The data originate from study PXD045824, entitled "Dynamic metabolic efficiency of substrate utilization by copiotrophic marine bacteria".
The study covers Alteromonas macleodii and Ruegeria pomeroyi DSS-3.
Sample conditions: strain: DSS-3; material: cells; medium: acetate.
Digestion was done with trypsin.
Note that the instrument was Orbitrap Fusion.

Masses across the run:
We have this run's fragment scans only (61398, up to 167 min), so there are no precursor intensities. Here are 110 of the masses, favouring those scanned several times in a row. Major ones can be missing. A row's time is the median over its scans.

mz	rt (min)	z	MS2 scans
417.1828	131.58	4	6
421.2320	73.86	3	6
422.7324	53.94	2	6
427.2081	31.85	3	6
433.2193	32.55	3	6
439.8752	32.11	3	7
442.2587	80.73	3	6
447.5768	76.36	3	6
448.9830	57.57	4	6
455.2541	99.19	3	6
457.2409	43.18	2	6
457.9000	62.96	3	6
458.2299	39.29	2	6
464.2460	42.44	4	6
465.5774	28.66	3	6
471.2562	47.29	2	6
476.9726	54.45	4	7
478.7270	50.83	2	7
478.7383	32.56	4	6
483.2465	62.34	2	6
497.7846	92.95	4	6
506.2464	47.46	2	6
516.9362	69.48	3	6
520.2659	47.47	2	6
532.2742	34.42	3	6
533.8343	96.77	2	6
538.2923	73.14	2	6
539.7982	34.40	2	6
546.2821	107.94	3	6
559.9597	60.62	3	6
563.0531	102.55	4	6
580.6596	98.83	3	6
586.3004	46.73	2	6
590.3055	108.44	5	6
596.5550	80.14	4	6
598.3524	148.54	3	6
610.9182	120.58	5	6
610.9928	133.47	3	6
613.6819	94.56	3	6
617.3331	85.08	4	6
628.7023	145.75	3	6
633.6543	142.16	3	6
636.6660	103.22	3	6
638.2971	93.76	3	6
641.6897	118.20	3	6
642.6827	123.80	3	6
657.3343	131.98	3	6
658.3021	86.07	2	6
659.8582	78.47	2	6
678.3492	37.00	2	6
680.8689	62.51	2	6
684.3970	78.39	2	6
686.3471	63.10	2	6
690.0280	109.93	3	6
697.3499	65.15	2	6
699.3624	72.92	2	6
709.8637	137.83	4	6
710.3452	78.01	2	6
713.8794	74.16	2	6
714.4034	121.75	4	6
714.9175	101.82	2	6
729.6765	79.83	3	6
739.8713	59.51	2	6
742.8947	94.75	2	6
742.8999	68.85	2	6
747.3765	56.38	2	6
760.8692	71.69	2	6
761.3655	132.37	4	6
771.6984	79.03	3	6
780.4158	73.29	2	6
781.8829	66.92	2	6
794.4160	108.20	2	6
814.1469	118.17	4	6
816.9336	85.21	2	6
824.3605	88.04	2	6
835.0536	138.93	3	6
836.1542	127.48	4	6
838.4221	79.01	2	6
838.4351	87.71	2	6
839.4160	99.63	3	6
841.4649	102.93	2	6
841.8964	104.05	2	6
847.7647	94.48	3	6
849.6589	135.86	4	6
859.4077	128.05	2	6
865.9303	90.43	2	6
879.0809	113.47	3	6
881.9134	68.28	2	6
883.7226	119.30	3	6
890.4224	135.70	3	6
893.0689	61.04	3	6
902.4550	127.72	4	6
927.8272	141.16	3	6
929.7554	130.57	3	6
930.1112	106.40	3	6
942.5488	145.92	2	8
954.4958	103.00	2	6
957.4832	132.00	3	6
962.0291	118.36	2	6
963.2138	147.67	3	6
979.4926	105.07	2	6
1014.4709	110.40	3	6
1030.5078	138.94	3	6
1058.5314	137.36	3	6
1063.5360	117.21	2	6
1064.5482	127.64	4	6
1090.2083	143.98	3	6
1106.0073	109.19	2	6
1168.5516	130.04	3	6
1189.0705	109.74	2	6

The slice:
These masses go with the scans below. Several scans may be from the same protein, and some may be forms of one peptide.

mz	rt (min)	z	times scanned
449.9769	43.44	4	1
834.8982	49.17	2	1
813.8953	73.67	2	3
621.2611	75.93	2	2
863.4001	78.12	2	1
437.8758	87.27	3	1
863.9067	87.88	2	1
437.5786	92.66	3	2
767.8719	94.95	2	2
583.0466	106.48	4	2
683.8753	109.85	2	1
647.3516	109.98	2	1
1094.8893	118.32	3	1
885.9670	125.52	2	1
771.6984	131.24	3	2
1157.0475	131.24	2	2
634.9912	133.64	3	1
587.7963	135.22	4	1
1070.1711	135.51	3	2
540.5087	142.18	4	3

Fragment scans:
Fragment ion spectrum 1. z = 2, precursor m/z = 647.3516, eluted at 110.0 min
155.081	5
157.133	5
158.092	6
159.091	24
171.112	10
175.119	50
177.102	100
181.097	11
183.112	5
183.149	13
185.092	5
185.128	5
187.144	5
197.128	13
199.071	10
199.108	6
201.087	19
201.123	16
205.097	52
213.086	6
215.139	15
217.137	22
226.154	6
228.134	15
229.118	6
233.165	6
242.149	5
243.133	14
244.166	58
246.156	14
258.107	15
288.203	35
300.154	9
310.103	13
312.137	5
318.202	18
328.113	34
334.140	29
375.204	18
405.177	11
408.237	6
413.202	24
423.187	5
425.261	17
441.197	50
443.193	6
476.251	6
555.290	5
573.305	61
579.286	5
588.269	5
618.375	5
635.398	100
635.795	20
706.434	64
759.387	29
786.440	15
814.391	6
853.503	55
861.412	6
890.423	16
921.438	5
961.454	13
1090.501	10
Possible sequences:
#1 (-17.03)-QSELFAPIHLR (confidence 99%)
From: Segregation and condensation protein A (scpA, Q5LQI9)
What each peak is:
y(1)-NH3	158.092
y(1)	175.119
b(2)	199.071
y(2)	288.203
b(3)-H2O	310.103
y(5)++	318.202
b(3)	328.113
y(3)-NH3	408.237
a(4)	413.202
b(4)-H2O	423.187
y(3)	425.261
b(4)	441.197
b(5)	588.269
y(5)-NH3	618.375
y(5)	635.398
y(6)	706.434
y(7)	853.503
Looks chimeric with: GFEAMWPTMPK (2+), giving b(2) 205.097, y(2) 244.166, b(3) 334.140, y(3) 375.204, b(4) 405.177, y(4) 476.251, y(5) 573.305, y(6) 759.387, y(7) 890.423, y(9) 1090.501

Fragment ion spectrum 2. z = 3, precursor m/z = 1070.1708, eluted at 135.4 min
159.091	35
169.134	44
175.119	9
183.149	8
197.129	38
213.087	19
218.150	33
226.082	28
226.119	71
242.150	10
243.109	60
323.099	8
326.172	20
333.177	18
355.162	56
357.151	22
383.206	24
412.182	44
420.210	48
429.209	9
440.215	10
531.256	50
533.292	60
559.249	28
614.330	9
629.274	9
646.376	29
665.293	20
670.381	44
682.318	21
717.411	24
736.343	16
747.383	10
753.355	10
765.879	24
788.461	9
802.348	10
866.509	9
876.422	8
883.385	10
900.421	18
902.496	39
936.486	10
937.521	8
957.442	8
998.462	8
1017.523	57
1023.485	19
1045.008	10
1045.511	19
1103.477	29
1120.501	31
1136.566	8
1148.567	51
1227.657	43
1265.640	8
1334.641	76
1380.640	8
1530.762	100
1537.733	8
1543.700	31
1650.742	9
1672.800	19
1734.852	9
Possible sequences:
#1 NQNPDIAFGYPQEGFPVWMDNAAILSDAK (confidence 99%)
From: Putrescine-binding periplasmic protein (potD, Q5LT08)
What each peak is:
Imm-W	159.091
int(PV-CO)	169.134
int(PV)	197.129
int(PD)	213.087
y(2)	218.150
b(2)-NH3	226.082
int(PQ)	226.119
b(2)	243.109
int(PDI)	326.172
y(3)	333.177
int(PQE)	355.162
b(3)	357.151
int(PVW)	383.206
int(PQEG)	412.182
y(4)	420.210
int(NPDI)	440.215
y(5)	533.292
int(PQEGF)	559.249
int(PVWMD)	629.274
y(6)	646.376
b(6)-NH3	665.293
b(6)	682.318
y(7)	717.411
b(7)	753.355
y(14)++	765.879
y(8)	788.461
b(8)-NH3	883.385
b(8)	900.421
y(9)	902.496
b(9)	957.442
y(10)	1017.523
y(19)++	1045.008
y(19)++ M+1	1045.511
b(10)-NH3	1103.477
b(10)	1120.501
y(11)	1148.567
y(12)	1334.641
y(14)	1530.762
y(16)	1734.852

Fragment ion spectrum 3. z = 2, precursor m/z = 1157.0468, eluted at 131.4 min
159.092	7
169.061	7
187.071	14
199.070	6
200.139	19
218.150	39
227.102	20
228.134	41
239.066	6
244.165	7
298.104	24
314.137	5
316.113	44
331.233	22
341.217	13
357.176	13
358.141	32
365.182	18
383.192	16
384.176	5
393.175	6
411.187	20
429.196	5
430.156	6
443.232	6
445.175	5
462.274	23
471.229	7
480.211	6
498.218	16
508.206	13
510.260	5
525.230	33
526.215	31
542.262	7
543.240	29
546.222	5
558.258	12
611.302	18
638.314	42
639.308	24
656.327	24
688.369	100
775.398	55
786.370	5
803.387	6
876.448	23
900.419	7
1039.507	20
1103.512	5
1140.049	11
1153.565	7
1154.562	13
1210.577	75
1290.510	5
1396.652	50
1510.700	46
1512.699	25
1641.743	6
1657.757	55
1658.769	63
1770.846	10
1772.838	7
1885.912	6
Possible sequences:
#1 EGELNIFNWGNYTSPEMIAK (confidence 99%)
From: Putrescine-binding periplasmic protein (potD, Q5LT08)
What each peak is:
Imm-W	159.092
b(2)-H2O	169.061
b(2)	187.071
y(2)-H2O	200.139
y(2)	218.150
int(PE)	227.102
int(LN)	228.134
b(3)-H2O	298.104
int(SPE)	314.137
b(3)	316.113
y(3)	331.233
int(LNI)	341.217
int(ELN)	357.176
int(PEM)	358.141
b(4)-H2O	411.187
b(4)	429.196
int(SPEM)	445.175
y(4)	462.274
int(PEMI)	471.229
b(5)-H2O	525.230
b(5)-NH3	526.215
int(PEMIA)	542.262
b(5)	543.240
b(6)-H2O	638.314
b(6)	656.327
y(6)	688.369
y(7)	775.398
b(7)-NH3	786.370
b(7)	803.387
y(8)	876.448
y(9)	1039.507
b(9)	1103.512
y(10)	1153.565
y(11)	1210.577
y(12)	1396.652
y(13)	1510.700
y(14)	1657.757
y(14) M+1	1658.769
y(15)	1770.846

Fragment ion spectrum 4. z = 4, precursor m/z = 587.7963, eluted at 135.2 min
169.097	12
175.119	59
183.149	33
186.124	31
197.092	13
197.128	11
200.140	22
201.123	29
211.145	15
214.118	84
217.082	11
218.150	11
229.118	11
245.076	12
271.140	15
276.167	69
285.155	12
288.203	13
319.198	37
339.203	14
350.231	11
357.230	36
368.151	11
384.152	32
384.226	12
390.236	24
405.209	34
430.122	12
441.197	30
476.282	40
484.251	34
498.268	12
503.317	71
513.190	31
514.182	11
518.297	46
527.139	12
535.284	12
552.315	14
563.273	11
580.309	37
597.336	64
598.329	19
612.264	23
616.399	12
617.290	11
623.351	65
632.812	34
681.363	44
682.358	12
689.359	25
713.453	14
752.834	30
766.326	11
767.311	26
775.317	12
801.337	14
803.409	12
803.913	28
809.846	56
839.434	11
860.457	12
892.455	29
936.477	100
Possible sequences: no reliable match

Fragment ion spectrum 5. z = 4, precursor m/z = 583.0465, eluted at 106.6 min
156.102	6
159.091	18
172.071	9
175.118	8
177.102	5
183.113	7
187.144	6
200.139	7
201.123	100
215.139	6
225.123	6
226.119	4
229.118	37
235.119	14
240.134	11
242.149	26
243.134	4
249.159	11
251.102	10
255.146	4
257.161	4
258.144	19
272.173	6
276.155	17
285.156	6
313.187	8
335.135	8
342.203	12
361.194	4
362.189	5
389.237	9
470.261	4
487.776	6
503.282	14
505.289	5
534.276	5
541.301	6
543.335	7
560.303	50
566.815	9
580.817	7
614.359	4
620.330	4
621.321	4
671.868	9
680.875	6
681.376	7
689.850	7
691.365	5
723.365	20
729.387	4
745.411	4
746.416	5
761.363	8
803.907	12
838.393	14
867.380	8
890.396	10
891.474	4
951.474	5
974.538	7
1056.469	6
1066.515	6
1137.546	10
Possible sequences:
#1 DILQAAKPHWLSMDYGNIEK (confidence 99%)
From: Putrescine-binding periplasmic protein (potD, Q5LT08)
What each peak is:
Imm-W	159.091
int(GN)	172.071
int(AK)	200.139
a(2)	201.123
int(IE-CO)	215.139
int(IE-H2O)	225.123
b(2)	229.118
int(PH)	235.119
int(LQ)	242.149
int(IE)	243.134
y(2)-H2O	258.144
y(2)	276.155
int(GNI)	285.156
int(LQA)	313.187
int(YGN)	335.135
b(3)	342.203
y(6)++	362.189
y(3)	389.237
b(4)	470.261
b(9)++	487.776
y(4)	503.282
b(5)	541.301
y(5)	560.303
b(10)++	580.817
b(12)-H2O++	671.868
b(12)++	680.875
b(12)++ M+1	681.376
y(6)	723.365
b(14)++	803.907
y(7)	838.393
b(9)	974.538
y(9)	1056.469

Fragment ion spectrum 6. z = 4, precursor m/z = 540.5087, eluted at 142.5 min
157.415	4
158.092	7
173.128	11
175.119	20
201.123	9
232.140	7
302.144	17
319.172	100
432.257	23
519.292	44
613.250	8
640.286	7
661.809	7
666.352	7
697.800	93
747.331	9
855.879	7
Possible sequences: no reliable match

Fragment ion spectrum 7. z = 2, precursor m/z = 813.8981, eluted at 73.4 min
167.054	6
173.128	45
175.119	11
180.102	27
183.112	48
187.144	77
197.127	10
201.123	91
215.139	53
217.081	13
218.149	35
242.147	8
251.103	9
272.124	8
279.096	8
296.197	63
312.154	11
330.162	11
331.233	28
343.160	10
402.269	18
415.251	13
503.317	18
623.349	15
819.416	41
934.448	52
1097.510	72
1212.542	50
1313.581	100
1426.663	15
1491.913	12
Possible sequences:
#1 VTITDYDSNDTALAK (confidence 99%)
From: Putrescine-binding periplasmic protein (potD, Q5LT08)
What each peak is:
a(2)	173.128
b(2)-H2O	183.112
int(TI-CO)	187.144
int(TI-H2O)	197.127
b(2)	201.123
int(TI)	215.139
int(TD)	217.081
y(2)	218.149
int(DY-CO)	251.103
int(DY)	279.096
b(3)-H2O	296.197
int(ITD-H2O)	312.154
int(ITD)	330.162
y(3)	331.233
y(4)	402.269
b(4)	415.251
y(5)	503.317
y(8)	819.416
y(9)	934.448
y(10)	1097.510
y(11)	1212.542
y(12)	1313.581
y(13)	1426.663

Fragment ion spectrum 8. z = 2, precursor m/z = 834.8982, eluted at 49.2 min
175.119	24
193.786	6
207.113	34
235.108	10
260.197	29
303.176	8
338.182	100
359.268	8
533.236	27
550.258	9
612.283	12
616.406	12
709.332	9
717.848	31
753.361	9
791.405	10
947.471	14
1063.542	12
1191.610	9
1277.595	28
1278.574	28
Possible sequences:
#1 YAGGEQC(+57.02)TADKEVLK (confidence 99%)
From: Putrescine-binding periplasmic protein (potD, Q5LT08)
What each peak is:
a(2)	207.113
b(2)	235.108
y(2)	260.197
y(3)	359.268
y(5)	616.406
y(13)-NH3++	709.332
y(13)++	717.848
y(14)++	753.361
y(9)	1063.542
y(10)	1191.610

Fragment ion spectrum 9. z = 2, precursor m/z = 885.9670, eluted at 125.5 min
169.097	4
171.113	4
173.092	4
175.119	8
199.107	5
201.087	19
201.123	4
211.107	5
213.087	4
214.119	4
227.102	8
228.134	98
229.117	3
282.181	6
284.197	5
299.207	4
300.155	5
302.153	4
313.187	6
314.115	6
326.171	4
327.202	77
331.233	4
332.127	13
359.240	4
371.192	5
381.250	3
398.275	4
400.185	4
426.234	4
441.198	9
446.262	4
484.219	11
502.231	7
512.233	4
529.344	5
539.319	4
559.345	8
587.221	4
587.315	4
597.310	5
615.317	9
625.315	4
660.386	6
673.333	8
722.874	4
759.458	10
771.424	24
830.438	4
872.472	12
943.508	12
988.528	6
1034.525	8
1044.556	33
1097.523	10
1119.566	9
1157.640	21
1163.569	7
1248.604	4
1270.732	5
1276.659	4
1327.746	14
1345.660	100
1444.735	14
Possible sequences:
#1 INVVPEMNDVMGLAIR (confidence 99%)
From: Putrescine-binding periplasmic protein (potD, Q5LT08)
What each peak is:
int(GL)	171.113
y(1)	175.119
int(PE-CO)	199.107
b(2)-NH3	211.107
int(NV)	214.119
int(PE)	227.102
b(2)	228.134
a(3)	299.207
int(MGL)	302.153
int(NVV)	313.187
int(VPE)	326.171
b(3)	327.202
y(3)	359.240
y(5)	529.344
y(6)	660.386
y(12)++	673.333
y(13)++	722.874
y(7)	759.458
y(9)	988.528
y(10)	1119.566
y(11)	1248.604
y(12)	1345.660
y(13)	1444.735
Looks chimeric with: EAMLGLITATPDLDALK (2+), giving b(2) 201.087, y(3) 331.233, b(3) 332.127, y(4) 446.262, b(5) 502.231, y(5) 559.345, b(6) 615.317, y(7) 771.424, y(8) 872.472, y(9) 943.508, y(10) 1044.556, y(11) 1157.640, y(12) 1270.732, y(13) 1327.746

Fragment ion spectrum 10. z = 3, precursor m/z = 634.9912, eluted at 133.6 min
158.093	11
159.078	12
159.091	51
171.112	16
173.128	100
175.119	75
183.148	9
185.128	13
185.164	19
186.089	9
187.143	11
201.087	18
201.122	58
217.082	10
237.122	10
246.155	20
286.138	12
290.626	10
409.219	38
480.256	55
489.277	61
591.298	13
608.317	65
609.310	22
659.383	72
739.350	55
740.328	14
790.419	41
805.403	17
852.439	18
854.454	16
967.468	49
Possible sequences:
#1 TVTYSASLLDLMQAYAR (confidence 99%)
From: Segregation and condensation protein A (scpA, Q5LQI9)
What each peak is:
y(1)-NH3	158.093
int(SA)	159.078
a(2)	173.128
y(1)	175.119
b(2)	201.122
y(2)	246.155
y(3)	409.219
y(4)	480.256
y(5)	608.317
y(6)	739.350
b(8)-H2O	805.403
y(7)	852.439
y(8)	967.468

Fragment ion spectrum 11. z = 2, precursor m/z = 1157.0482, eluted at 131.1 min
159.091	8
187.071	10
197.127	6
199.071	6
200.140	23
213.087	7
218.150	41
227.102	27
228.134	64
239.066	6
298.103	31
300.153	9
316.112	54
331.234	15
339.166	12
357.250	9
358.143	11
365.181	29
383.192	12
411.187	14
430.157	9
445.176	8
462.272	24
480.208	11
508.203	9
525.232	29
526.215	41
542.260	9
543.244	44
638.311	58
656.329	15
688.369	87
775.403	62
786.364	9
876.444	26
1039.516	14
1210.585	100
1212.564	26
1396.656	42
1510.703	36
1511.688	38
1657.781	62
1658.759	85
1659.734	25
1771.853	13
Same precursor as scan 3 and at about the same time. The peaks in common include that scan's y(6), y(7), y(8), y(9), y(11), y(12), y(13) and y(14).
Possible sequences:
#1 EGELNIFNWGNYTSPEMIAK (confidence 99%)
From: Putrescine-binding periplasmic protein (potD, Q5LT08)
What each peak is:
Imm-W	159.091
b(2)	187.071
y(2)-H2O	200.140
y(2)	218.150
int(PE)	227.102
int(LN)	228.134
b(3)-H2O	298.103
b(3)	316.112
y(3)	331.234
int(PEM)	358.143
b(4)-H2O	411.187
int(SPEM)	445.176
y(4)	462.272
b(5)-H2O	525.232
b(5)-NH3	526.215
b(5)	543.244
b(6)-H2O	638.311
b(6)	656.329
y(6)	688.369
y(7)	775.403
b(7)-NH3	786.364
y(8)	876.444
y(9)	1039.516
y(11)	1210.585
y(12)	1396.656
y(13)	1510.703
y(14)	1657.781

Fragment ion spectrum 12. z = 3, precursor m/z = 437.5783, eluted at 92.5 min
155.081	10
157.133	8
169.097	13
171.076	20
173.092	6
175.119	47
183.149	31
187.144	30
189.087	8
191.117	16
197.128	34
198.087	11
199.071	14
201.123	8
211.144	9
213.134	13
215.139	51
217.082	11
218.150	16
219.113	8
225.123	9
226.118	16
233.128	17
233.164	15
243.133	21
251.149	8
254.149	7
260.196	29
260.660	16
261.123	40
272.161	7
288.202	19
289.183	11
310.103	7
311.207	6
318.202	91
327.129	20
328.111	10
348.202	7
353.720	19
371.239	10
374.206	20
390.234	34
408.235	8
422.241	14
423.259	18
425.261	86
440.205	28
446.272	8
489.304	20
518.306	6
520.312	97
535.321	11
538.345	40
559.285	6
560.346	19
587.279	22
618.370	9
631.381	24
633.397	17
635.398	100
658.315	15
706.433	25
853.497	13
Compared with scan 1, the neutral mass is about 17.02 Da heavier. The peaks in common include that scan's y(1), y(2), y(3), y(5), y(5)++, y(6) and y(7).
Possible sequences:
#1 QSELFAPIHLR (confidence 99%)
From: Segregation and condensation protein A (scpA, Q5LQI9)
What each peak is:
int(AP)	169.097
y(1)	175.119
int(PI-CO)	183.149
int(SE-CO)	189.087
int(FA-CO)	191.117
b(2)-H2O	198.087
b(2)-NH3	199.071
int(PI)	211.144
y(3)++	213.134
int(EL-CO)	215.139
int(SE)	217.082
int(FA)	219.113
int(EL-H2O)	225.123
int(EL)	243.133
int(IH)	251.149
y(2)	288.202
y(5)++	318.202
b(3)-H2O	327.129
b(3)-NH3	328.111
int(PIH)	348.202
y(6)++	353.720
y(3)-NH3	408.235
y(3)	425.261
y(4)	538.345
b(5)-H2O	587.279
y(5)-NH3	618.370
y(5)	635.398
b(6)-H2O	658.315
y(6)	706.433
y(7)	853.497

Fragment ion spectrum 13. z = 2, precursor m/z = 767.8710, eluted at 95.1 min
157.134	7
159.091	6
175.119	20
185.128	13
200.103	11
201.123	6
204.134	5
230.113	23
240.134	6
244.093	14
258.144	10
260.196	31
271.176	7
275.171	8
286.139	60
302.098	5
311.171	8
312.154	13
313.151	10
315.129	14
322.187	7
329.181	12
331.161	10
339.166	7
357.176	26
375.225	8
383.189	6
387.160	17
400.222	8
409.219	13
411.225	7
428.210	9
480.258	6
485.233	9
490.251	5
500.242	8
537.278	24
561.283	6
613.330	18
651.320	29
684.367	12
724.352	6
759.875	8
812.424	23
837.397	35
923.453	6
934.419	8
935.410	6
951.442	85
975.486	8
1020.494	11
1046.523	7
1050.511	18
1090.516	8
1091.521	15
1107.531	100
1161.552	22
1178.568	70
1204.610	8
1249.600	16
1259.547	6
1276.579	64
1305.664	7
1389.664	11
Possible sequences:
#1 GDLAAGVNWNGASFR (confidence 99%)
From: Putrescine-binding periplasmic protein (potD, Q5LT08)
What each peak is:
int(LA-CO)	157.134
Imm-W	159.091
y(1)	175.119
int(LA)	185.128
int(AAG)	200.103
a(3)	258.144
b(3)	286.139
y(2)	322.187
a(4)	329.181
b(4)-H2O	339.166
b(4)	357.176
y(3)	409.219
b(5)	428.210
y(4)	480.258
b(6)	485.233
y(5)	537.278
y(6)	651.320
y(7)	837.397
y(8)-NH3	934.419
y(8)	951.442
y(9)	1050.511
y(10)	1107.531
y(11)-NH3	1161.552
y(11)	1178.568
y(12)	1249.600
Looks chimeric with: RDDLIAQYADDLK (2+), giving y(2) 260.196, y(3) 375.225, b(3) 387.160, y(4) 490.251, b(4) 500.242, y(5) 561.283, b(5) 613.330, b(6) 684.367, y(6) 724.352, b(7) 812.424, b(8) 975.486, b(9) 1046.523, b(11) 1276.579, b(12) 1389.664

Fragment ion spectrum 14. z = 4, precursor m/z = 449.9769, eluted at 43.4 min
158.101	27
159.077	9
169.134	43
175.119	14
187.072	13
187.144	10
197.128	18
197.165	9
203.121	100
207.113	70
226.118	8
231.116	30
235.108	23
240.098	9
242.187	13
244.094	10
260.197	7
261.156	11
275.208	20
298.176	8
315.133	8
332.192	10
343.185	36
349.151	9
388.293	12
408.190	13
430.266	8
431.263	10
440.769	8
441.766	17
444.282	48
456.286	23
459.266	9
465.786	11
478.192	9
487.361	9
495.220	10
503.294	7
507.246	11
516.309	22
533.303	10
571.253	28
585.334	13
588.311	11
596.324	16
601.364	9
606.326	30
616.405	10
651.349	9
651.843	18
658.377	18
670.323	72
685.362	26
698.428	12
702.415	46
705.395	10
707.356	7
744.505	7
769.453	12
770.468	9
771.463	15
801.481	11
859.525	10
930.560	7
Against scan 8, the neutral mass is about 128.10 Da heavier. The peaks in common include that scan's b(2). Shifted by that mass: that scan's y(2) to 388.293 (y(3) here), y(3) to 487.361 (y(4) here), y(5) to 744.505 (y(6) here).
Possible sequences:
#1 YAGGEQC(+57.02)TADKEVLKK (confidence 99%)
From: Putrescine-binding periplasmic protein (potD, Q5LT08)
What each peak is:
a(2)	207.113
b(2)	235.108
int(GGE)	244.094
y(2)	275.208
int(GEQ)	315.133
b(4)	349.151
y(3)	388.293
y(7)++	430.266
y(8)++	465.786
b(5)	478.192
y(4)	487.361
y(9)++	516.309
y(10)++	596.324
y(5)	616.405
y(11)-H2O++	651.349
y(11)-NH3++	651.843
y(6)	744.505
y(7)	859.525
y(8)	930.560

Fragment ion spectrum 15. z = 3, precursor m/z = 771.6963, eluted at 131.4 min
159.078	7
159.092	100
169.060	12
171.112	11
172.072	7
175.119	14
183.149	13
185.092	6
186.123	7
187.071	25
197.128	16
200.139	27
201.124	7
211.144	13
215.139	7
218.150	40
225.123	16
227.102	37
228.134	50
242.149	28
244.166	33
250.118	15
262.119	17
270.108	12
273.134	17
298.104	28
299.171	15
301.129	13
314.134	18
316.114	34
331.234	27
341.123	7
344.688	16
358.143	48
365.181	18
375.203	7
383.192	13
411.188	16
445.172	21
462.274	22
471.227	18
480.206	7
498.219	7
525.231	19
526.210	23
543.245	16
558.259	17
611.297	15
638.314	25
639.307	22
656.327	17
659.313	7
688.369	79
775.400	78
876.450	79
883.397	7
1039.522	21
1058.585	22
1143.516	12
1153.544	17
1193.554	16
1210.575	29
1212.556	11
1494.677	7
The same neutral mass as scan 3, at another charge and at about the same time. The peaks in common include that scan's y(3), y(4), y(6), y(7), y(8), y(9), y(10) and y(11).
Possible sequences:
#1 EGELNIFNWGNYTSPEMIAK (confidence 99%)
From: Putrescine-binding periplasmic protein (potD, Q5LT08)
What each peak is:
a(2)	159.078
Imm-W	159.092
b(2)-H2O	169.060
int(GN)	172.072
int(SP)	185.092
b(2)	187.071
y(2)-H2O	200.139
y(2)-NH3	201.124
y(2)	218.150
int(PE)	227.102
int(LN)	228.134
int(FN)	262.119
int(NW-CO)	273.134
b(3)-H2O	298.104
int(NW)	301.129
int(SPE)	314.134
b(3)	316.114
y(3)	331.234
y(6)++	344.688
int(PEM)	358.143
int(NIF)	375.203
b(4)-H2O	411.188
int(SPEM)	445.172
y(4)	462.274
int(PEMI)	471.227
b(5)-H2O	525.231
b(5)-NH3	526.210
b(5)	543.245
b(6)-H2O	638.314
b(6)	656.327
y(6)	688.369
y(7)	775.400
y(8)	876.450
y(9)	1039.522
b(10)-NH3	1143.516
y(10)	1153.544
y(11)-NH3	1193.554
y(11)	1210.575

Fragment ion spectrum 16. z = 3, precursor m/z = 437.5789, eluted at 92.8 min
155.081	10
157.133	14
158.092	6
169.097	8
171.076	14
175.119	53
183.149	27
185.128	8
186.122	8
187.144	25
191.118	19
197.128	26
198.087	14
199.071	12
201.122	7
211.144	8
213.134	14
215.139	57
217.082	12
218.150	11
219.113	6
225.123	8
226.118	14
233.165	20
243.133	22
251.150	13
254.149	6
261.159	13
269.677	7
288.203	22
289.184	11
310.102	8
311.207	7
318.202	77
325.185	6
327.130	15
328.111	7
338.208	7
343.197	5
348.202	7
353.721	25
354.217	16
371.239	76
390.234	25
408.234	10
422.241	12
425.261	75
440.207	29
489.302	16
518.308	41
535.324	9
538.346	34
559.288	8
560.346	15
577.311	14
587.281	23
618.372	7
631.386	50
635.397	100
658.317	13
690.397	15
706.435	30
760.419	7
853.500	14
The same precursor as scan 12 and at about the same time. Recurring here: scan 12's y(3), y(3)++, y(4), y(5), y(5)++, y(6), y(6)++ and y(7).
Possible sequences:
#1 QSELFAPIHLR (confidence 99%)
From: Segregation and condensation protein A (scpA, Q5LQI9)
What each peak is:
y(1)-NH3	158.092
int(AP)	169.097
y(1)	175.119
int(PI-CO)	183.149
int(FA-CO)	191.118
b(2)-H2O	198.087
b(2)-NH3	199.071
int(PI)	211.144
y(3)++	213.134
int(EL-CO)	215.139
int(SE)	217.082
int(FA)	219.113
int(EL-H2O)	225.123
int(LF-CO)	233.165
int(EL)	243.133
int(IH)	251.150
int(LF)	261.159
y(4)++	269.677
y(2)	288.203
y(5)++	318.202
b(3)-H2O	327.130
b(3)-NH3	328.111
int(PIH)	348.202
y(6)++	353.721
y(3)-NH3	408.234
y(3)	425.261
y(4)	538.346
b(5)-H2O	587.281
y(5)-NH3	618.372
y(5)	635.397
b(6)-H2O	658.317
y(6)	706.435
y(7)	853.500

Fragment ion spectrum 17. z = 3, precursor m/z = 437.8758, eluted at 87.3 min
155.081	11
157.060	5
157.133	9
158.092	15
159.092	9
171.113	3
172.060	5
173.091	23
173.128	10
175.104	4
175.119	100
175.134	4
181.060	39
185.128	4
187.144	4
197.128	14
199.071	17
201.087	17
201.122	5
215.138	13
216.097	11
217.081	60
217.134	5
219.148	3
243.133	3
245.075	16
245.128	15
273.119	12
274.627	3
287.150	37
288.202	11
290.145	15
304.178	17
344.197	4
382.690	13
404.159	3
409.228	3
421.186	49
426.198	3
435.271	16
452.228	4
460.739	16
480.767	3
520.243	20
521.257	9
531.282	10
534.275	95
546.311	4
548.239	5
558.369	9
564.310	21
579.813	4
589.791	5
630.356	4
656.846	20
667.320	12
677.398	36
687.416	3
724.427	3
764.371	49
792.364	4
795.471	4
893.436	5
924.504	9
Possible sequences:
#1 DEFRPFVMDR (confidence 99%)
From: Segregation and condensation protein A (scpA, Q5LQI9)
What each peak is:
y(1)-NH3	158.092
y(1)	175.119
a(2)	217.081
int(PF-CO)	217.134
b(2)	245.075
int(PF)	245.128
y(2)-NH3	273.119
b(4)++	274.627
y(2)	290.145
int(FR)	304.178
int(PFV)	344.197
y(6)++	382.690
y(3)-NH3	404.159
y(3)	421.186
y(7)-NH3++	452.228
y(7)++	460.739
y(8)++	534.275
b(4)	548.239
y(9)-H2O++	589.791
y(5)	667.320
y(6)	764.371
b(6)	792.364

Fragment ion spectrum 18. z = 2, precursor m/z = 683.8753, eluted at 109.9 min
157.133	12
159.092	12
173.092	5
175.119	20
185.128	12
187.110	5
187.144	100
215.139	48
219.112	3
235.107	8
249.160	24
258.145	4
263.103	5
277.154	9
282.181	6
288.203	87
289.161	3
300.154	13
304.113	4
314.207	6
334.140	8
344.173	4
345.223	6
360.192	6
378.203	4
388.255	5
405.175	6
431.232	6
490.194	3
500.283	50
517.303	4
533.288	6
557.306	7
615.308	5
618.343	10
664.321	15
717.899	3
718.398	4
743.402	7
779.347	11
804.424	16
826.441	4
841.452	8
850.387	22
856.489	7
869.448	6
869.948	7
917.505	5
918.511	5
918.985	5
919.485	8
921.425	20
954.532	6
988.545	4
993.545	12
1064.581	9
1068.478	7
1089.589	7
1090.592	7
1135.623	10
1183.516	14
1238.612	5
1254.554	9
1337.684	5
Possible sequences:
#1 LYTAIWTELQK as its M+1 isotope (confidence 90%)
From: Putrescine-binding periplasmic protein (potD, Q5LT08)
What each peak is:
Imm-W	159.092
a(2)	249.160
y(2)-NH3	258.145
b(2)	277.154
b(3)-H2O	360.192
b(3)	378.203
y(3)	388.255
b(4)-H2O	431.232
y(4)	517.303
y(5)	618.343
y(6)	804.424
y(7)	917.505
y(7) M+1	918.511
y(8)	988.545
y(9)	1089.589
y(9) M+1	1090.592

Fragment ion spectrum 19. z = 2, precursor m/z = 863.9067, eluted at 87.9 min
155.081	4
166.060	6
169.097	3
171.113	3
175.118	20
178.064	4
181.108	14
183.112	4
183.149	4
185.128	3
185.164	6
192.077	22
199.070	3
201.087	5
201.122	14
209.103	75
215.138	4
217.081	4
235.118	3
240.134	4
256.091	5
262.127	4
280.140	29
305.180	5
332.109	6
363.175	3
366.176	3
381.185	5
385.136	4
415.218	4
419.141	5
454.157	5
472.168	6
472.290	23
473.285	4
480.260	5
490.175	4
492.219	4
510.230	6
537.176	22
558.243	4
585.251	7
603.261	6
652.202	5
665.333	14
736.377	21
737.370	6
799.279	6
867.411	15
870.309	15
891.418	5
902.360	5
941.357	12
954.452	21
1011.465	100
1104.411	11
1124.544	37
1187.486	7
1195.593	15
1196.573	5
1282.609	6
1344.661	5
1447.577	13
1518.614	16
Possible sequences:
#1 LSEDSAIGSMAGQTGFR (confidence 99%)
From: Cell division protein FtsA (ftsA, Q5LU55)
What each peak is:
y(1)	175.118
b(2)-H2O	183.112
b(2)	201.122
int(SED)	332.109
int(SEDS)	419.141
y(4)	480.260
b(6)-H2O	585.251
b(6)	603.261
y(6)	665.333
y(7)	736.377
y(8)	867.411
y(9)	954.452
y(10)	1011.465
y(11)	1124.544
y(12)	1195.593
y(13)	1282.609

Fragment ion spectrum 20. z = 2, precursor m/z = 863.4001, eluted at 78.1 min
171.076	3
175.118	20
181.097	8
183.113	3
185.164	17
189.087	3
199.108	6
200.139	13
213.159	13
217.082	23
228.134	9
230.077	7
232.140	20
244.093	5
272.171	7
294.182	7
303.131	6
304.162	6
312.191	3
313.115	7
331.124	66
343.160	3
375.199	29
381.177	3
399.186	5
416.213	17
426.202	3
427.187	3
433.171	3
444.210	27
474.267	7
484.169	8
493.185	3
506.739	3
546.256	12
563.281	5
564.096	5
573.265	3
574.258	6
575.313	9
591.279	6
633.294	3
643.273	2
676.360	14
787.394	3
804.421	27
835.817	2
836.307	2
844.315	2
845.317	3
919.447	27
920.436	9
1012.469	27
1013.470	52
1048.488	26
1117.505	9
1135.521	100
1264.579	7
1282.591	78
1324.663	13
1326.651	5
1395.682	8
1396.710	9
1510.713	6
Possible sequences:
#1 TDNLFSEDQTTVAER (confidence 99%)
From: Segregation and condensation protein A (scpA, Q5LQI9)
What each peak is:
y(1)	175.118
a(2)	189.087
int(NL-CO)	200.139
b(2)	217.082
int(NL)	228.134
int(DN)	230.077
int(DQ)	244.093
a(3)	303.131
y(2)	304.162
b(3)-H2O	313.115
b(3)	331.124
int(DNL)	343.160
y(3)	375.199
a(4)	416.213
b(4)-H2O	426.202
b(4)-NH3	427.187
b(4)	444.210
y(4)	474.267
a(5)	563.281
b(5)-H2O	573.265
b(5)-NH3	574.258
y(5)	575.313
b(5)	591.279
y(6)	676.360
y(7)-NH3	787.394
y(7)	804.421
y(8)	919.447
y(9)	1048.488
y(10)-H2O	1117.505
y(10)	1135.521
y(11)-H2O	1264.579
y(11)	1282.591
y(12)	1395.682

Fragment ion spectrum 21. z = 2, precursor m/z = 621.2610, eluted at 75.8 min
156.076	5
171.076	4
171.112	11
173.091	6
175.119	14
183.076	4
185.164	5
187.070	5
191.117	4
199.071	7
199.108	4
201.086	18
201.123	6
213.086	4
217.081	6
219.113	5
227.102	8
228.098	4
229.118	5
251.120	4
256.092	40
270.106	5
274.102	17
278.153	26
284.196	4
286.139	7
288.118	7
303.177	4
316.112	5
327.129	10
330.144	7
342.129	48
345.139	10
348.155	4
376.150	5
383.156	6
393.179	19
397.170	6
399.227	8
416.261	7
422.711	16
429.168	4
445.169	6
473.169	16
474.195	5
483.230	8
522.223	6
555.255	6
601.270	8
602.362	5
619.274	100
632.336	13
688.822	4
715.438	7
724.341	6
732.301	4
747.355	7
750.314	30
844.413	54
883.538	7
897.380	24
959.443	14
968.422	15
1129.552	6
Possible sequences:
#1 GSEAFMPEDMK (confidence 99%)
From: Putrescine-binding periplasmic protein (potD, Q5LT08)
What each peak is:
int(EA-CO)	173.091
int(EA-H2O)	183.076
int(AF-CO)	191.117
int(SE-H2O)	199.071
int(PE-CO)	199.108
int(EA)	201.086
int(SE)	217.081
int(AF)	219.113
int(PE)	227.102
b(3)-H2O	256.092
int(SEA-H2O)	270.106
b(3)	274.102
y(2)	278.153
int(SEA)	288.118
b(4)-H2O	327.129
int(EAF-H2O)	330.144
int(PED)	342.129
b(4)	345.139
int(EAF)	348.155
y(3)-NH3	376.150
y(3)	393.179
int(MPED)	473.169
b(5)-H2O	474.195
y(4)	522.223
y(5)	619.274
y(6)-H2O	732.301
y(6)	750.314
y(7)	897.380
y(8)	968.422
Looks chimeric with: LGIDPDSEIGAR (2+), giving b(2) 171.112, y(1) 175.119, b(3) 284.196, y(3) 303.177, y(4) 416.261, y(6) 632.336, y(8) 844.413, y(9) 959.443, y(11) 1129.552

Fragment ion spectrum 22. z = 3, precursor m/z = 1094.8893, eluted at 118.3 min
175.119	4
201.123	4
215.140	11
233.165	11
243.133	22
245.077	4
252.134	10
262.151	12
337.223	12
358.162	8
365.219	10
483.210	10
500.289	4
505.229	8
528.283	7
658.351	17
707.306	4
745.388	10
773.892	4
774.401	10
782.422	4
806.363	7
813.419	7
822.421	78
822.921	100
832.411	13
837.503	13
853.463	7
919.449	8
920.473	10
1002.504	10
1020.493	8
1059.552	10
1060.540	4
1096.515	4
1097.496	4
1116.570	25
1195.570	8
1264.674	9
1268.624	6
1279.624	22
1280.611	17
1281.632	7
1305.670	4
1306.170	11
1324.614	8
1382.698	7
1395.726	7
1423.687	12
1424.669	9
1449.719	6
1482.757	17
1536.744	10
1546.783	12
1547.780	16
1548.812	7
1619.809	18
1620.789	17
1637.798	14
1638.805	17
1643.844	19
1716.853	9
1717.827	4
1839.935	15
Possible sequences: no peptide assigned

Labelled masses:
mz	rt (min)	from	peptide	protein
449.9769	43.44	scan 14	YAGGEQC(+57.02)TADKEVLKK	potD
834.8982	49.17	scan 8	YAGGEQC(+57.02)TADKEVLK	potD
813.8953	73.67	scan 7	VTITDYDSNDTALAK	potD
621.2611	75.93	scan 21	GSEAFMPEDMK	potD
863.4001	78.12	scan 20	TDNLFSEDQTTVAER	scpA
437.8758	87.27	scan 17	DEFRPFVMDR	scpA
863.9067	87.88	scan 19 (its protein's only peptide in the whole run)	LSEDSAIGSMAGQTGFR	ftsA (rests on one peptide)
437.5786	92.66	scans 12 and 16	QSELFAPIHLR	scpA
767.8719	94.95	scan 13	GDLAAGVNWNGASFR	potD
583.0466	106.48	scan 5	DILQAAKPHWLSMDYGNIEK	potD
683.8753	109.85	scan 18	LYTAIWTELQK as its M+1 isotope	potD
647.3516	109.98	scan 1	(-17.03)-QSELFAPIHLR	scpA
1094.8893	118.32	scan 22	unknown	-
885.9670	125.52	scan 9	INVVPEMNDVMGLAIR	potD
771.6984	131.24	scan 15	EGELNIFNWGNYTSPEMIAK	potD
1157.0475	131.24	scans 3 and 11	EGELNIFNWGNYTSPEMIAK	potD
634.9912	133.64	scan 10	TVTYSASLLDLMQAYAR	scpA
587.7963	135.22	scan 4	unknown	-
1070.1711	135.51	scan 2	NQNPDIAFGYPQEGFPVWMDNAAILSDAK	potD
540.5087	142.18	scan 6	unknown	-

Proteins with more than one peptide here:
- Scans 1, 10, 12, 16, 17 and 20: 4 peptides of Segregation and condensation protein A (scpA, Q5LQI9). These scans cover residues 20-34, 170-186, 191-200 and 265-275 of its 281 residues.
- Scans 2, 3, 5, 7, 8, 9, 11, 13, 14, 15, 18 and 21: 10 peptides of Putrescine-binding periplasmic protein (potD, Q5LT08). These scans cover residues 19-38, 47-61, 156-187, 190-209, 213-227, 230-258, 291-301 and 329-339 of its 339 residues.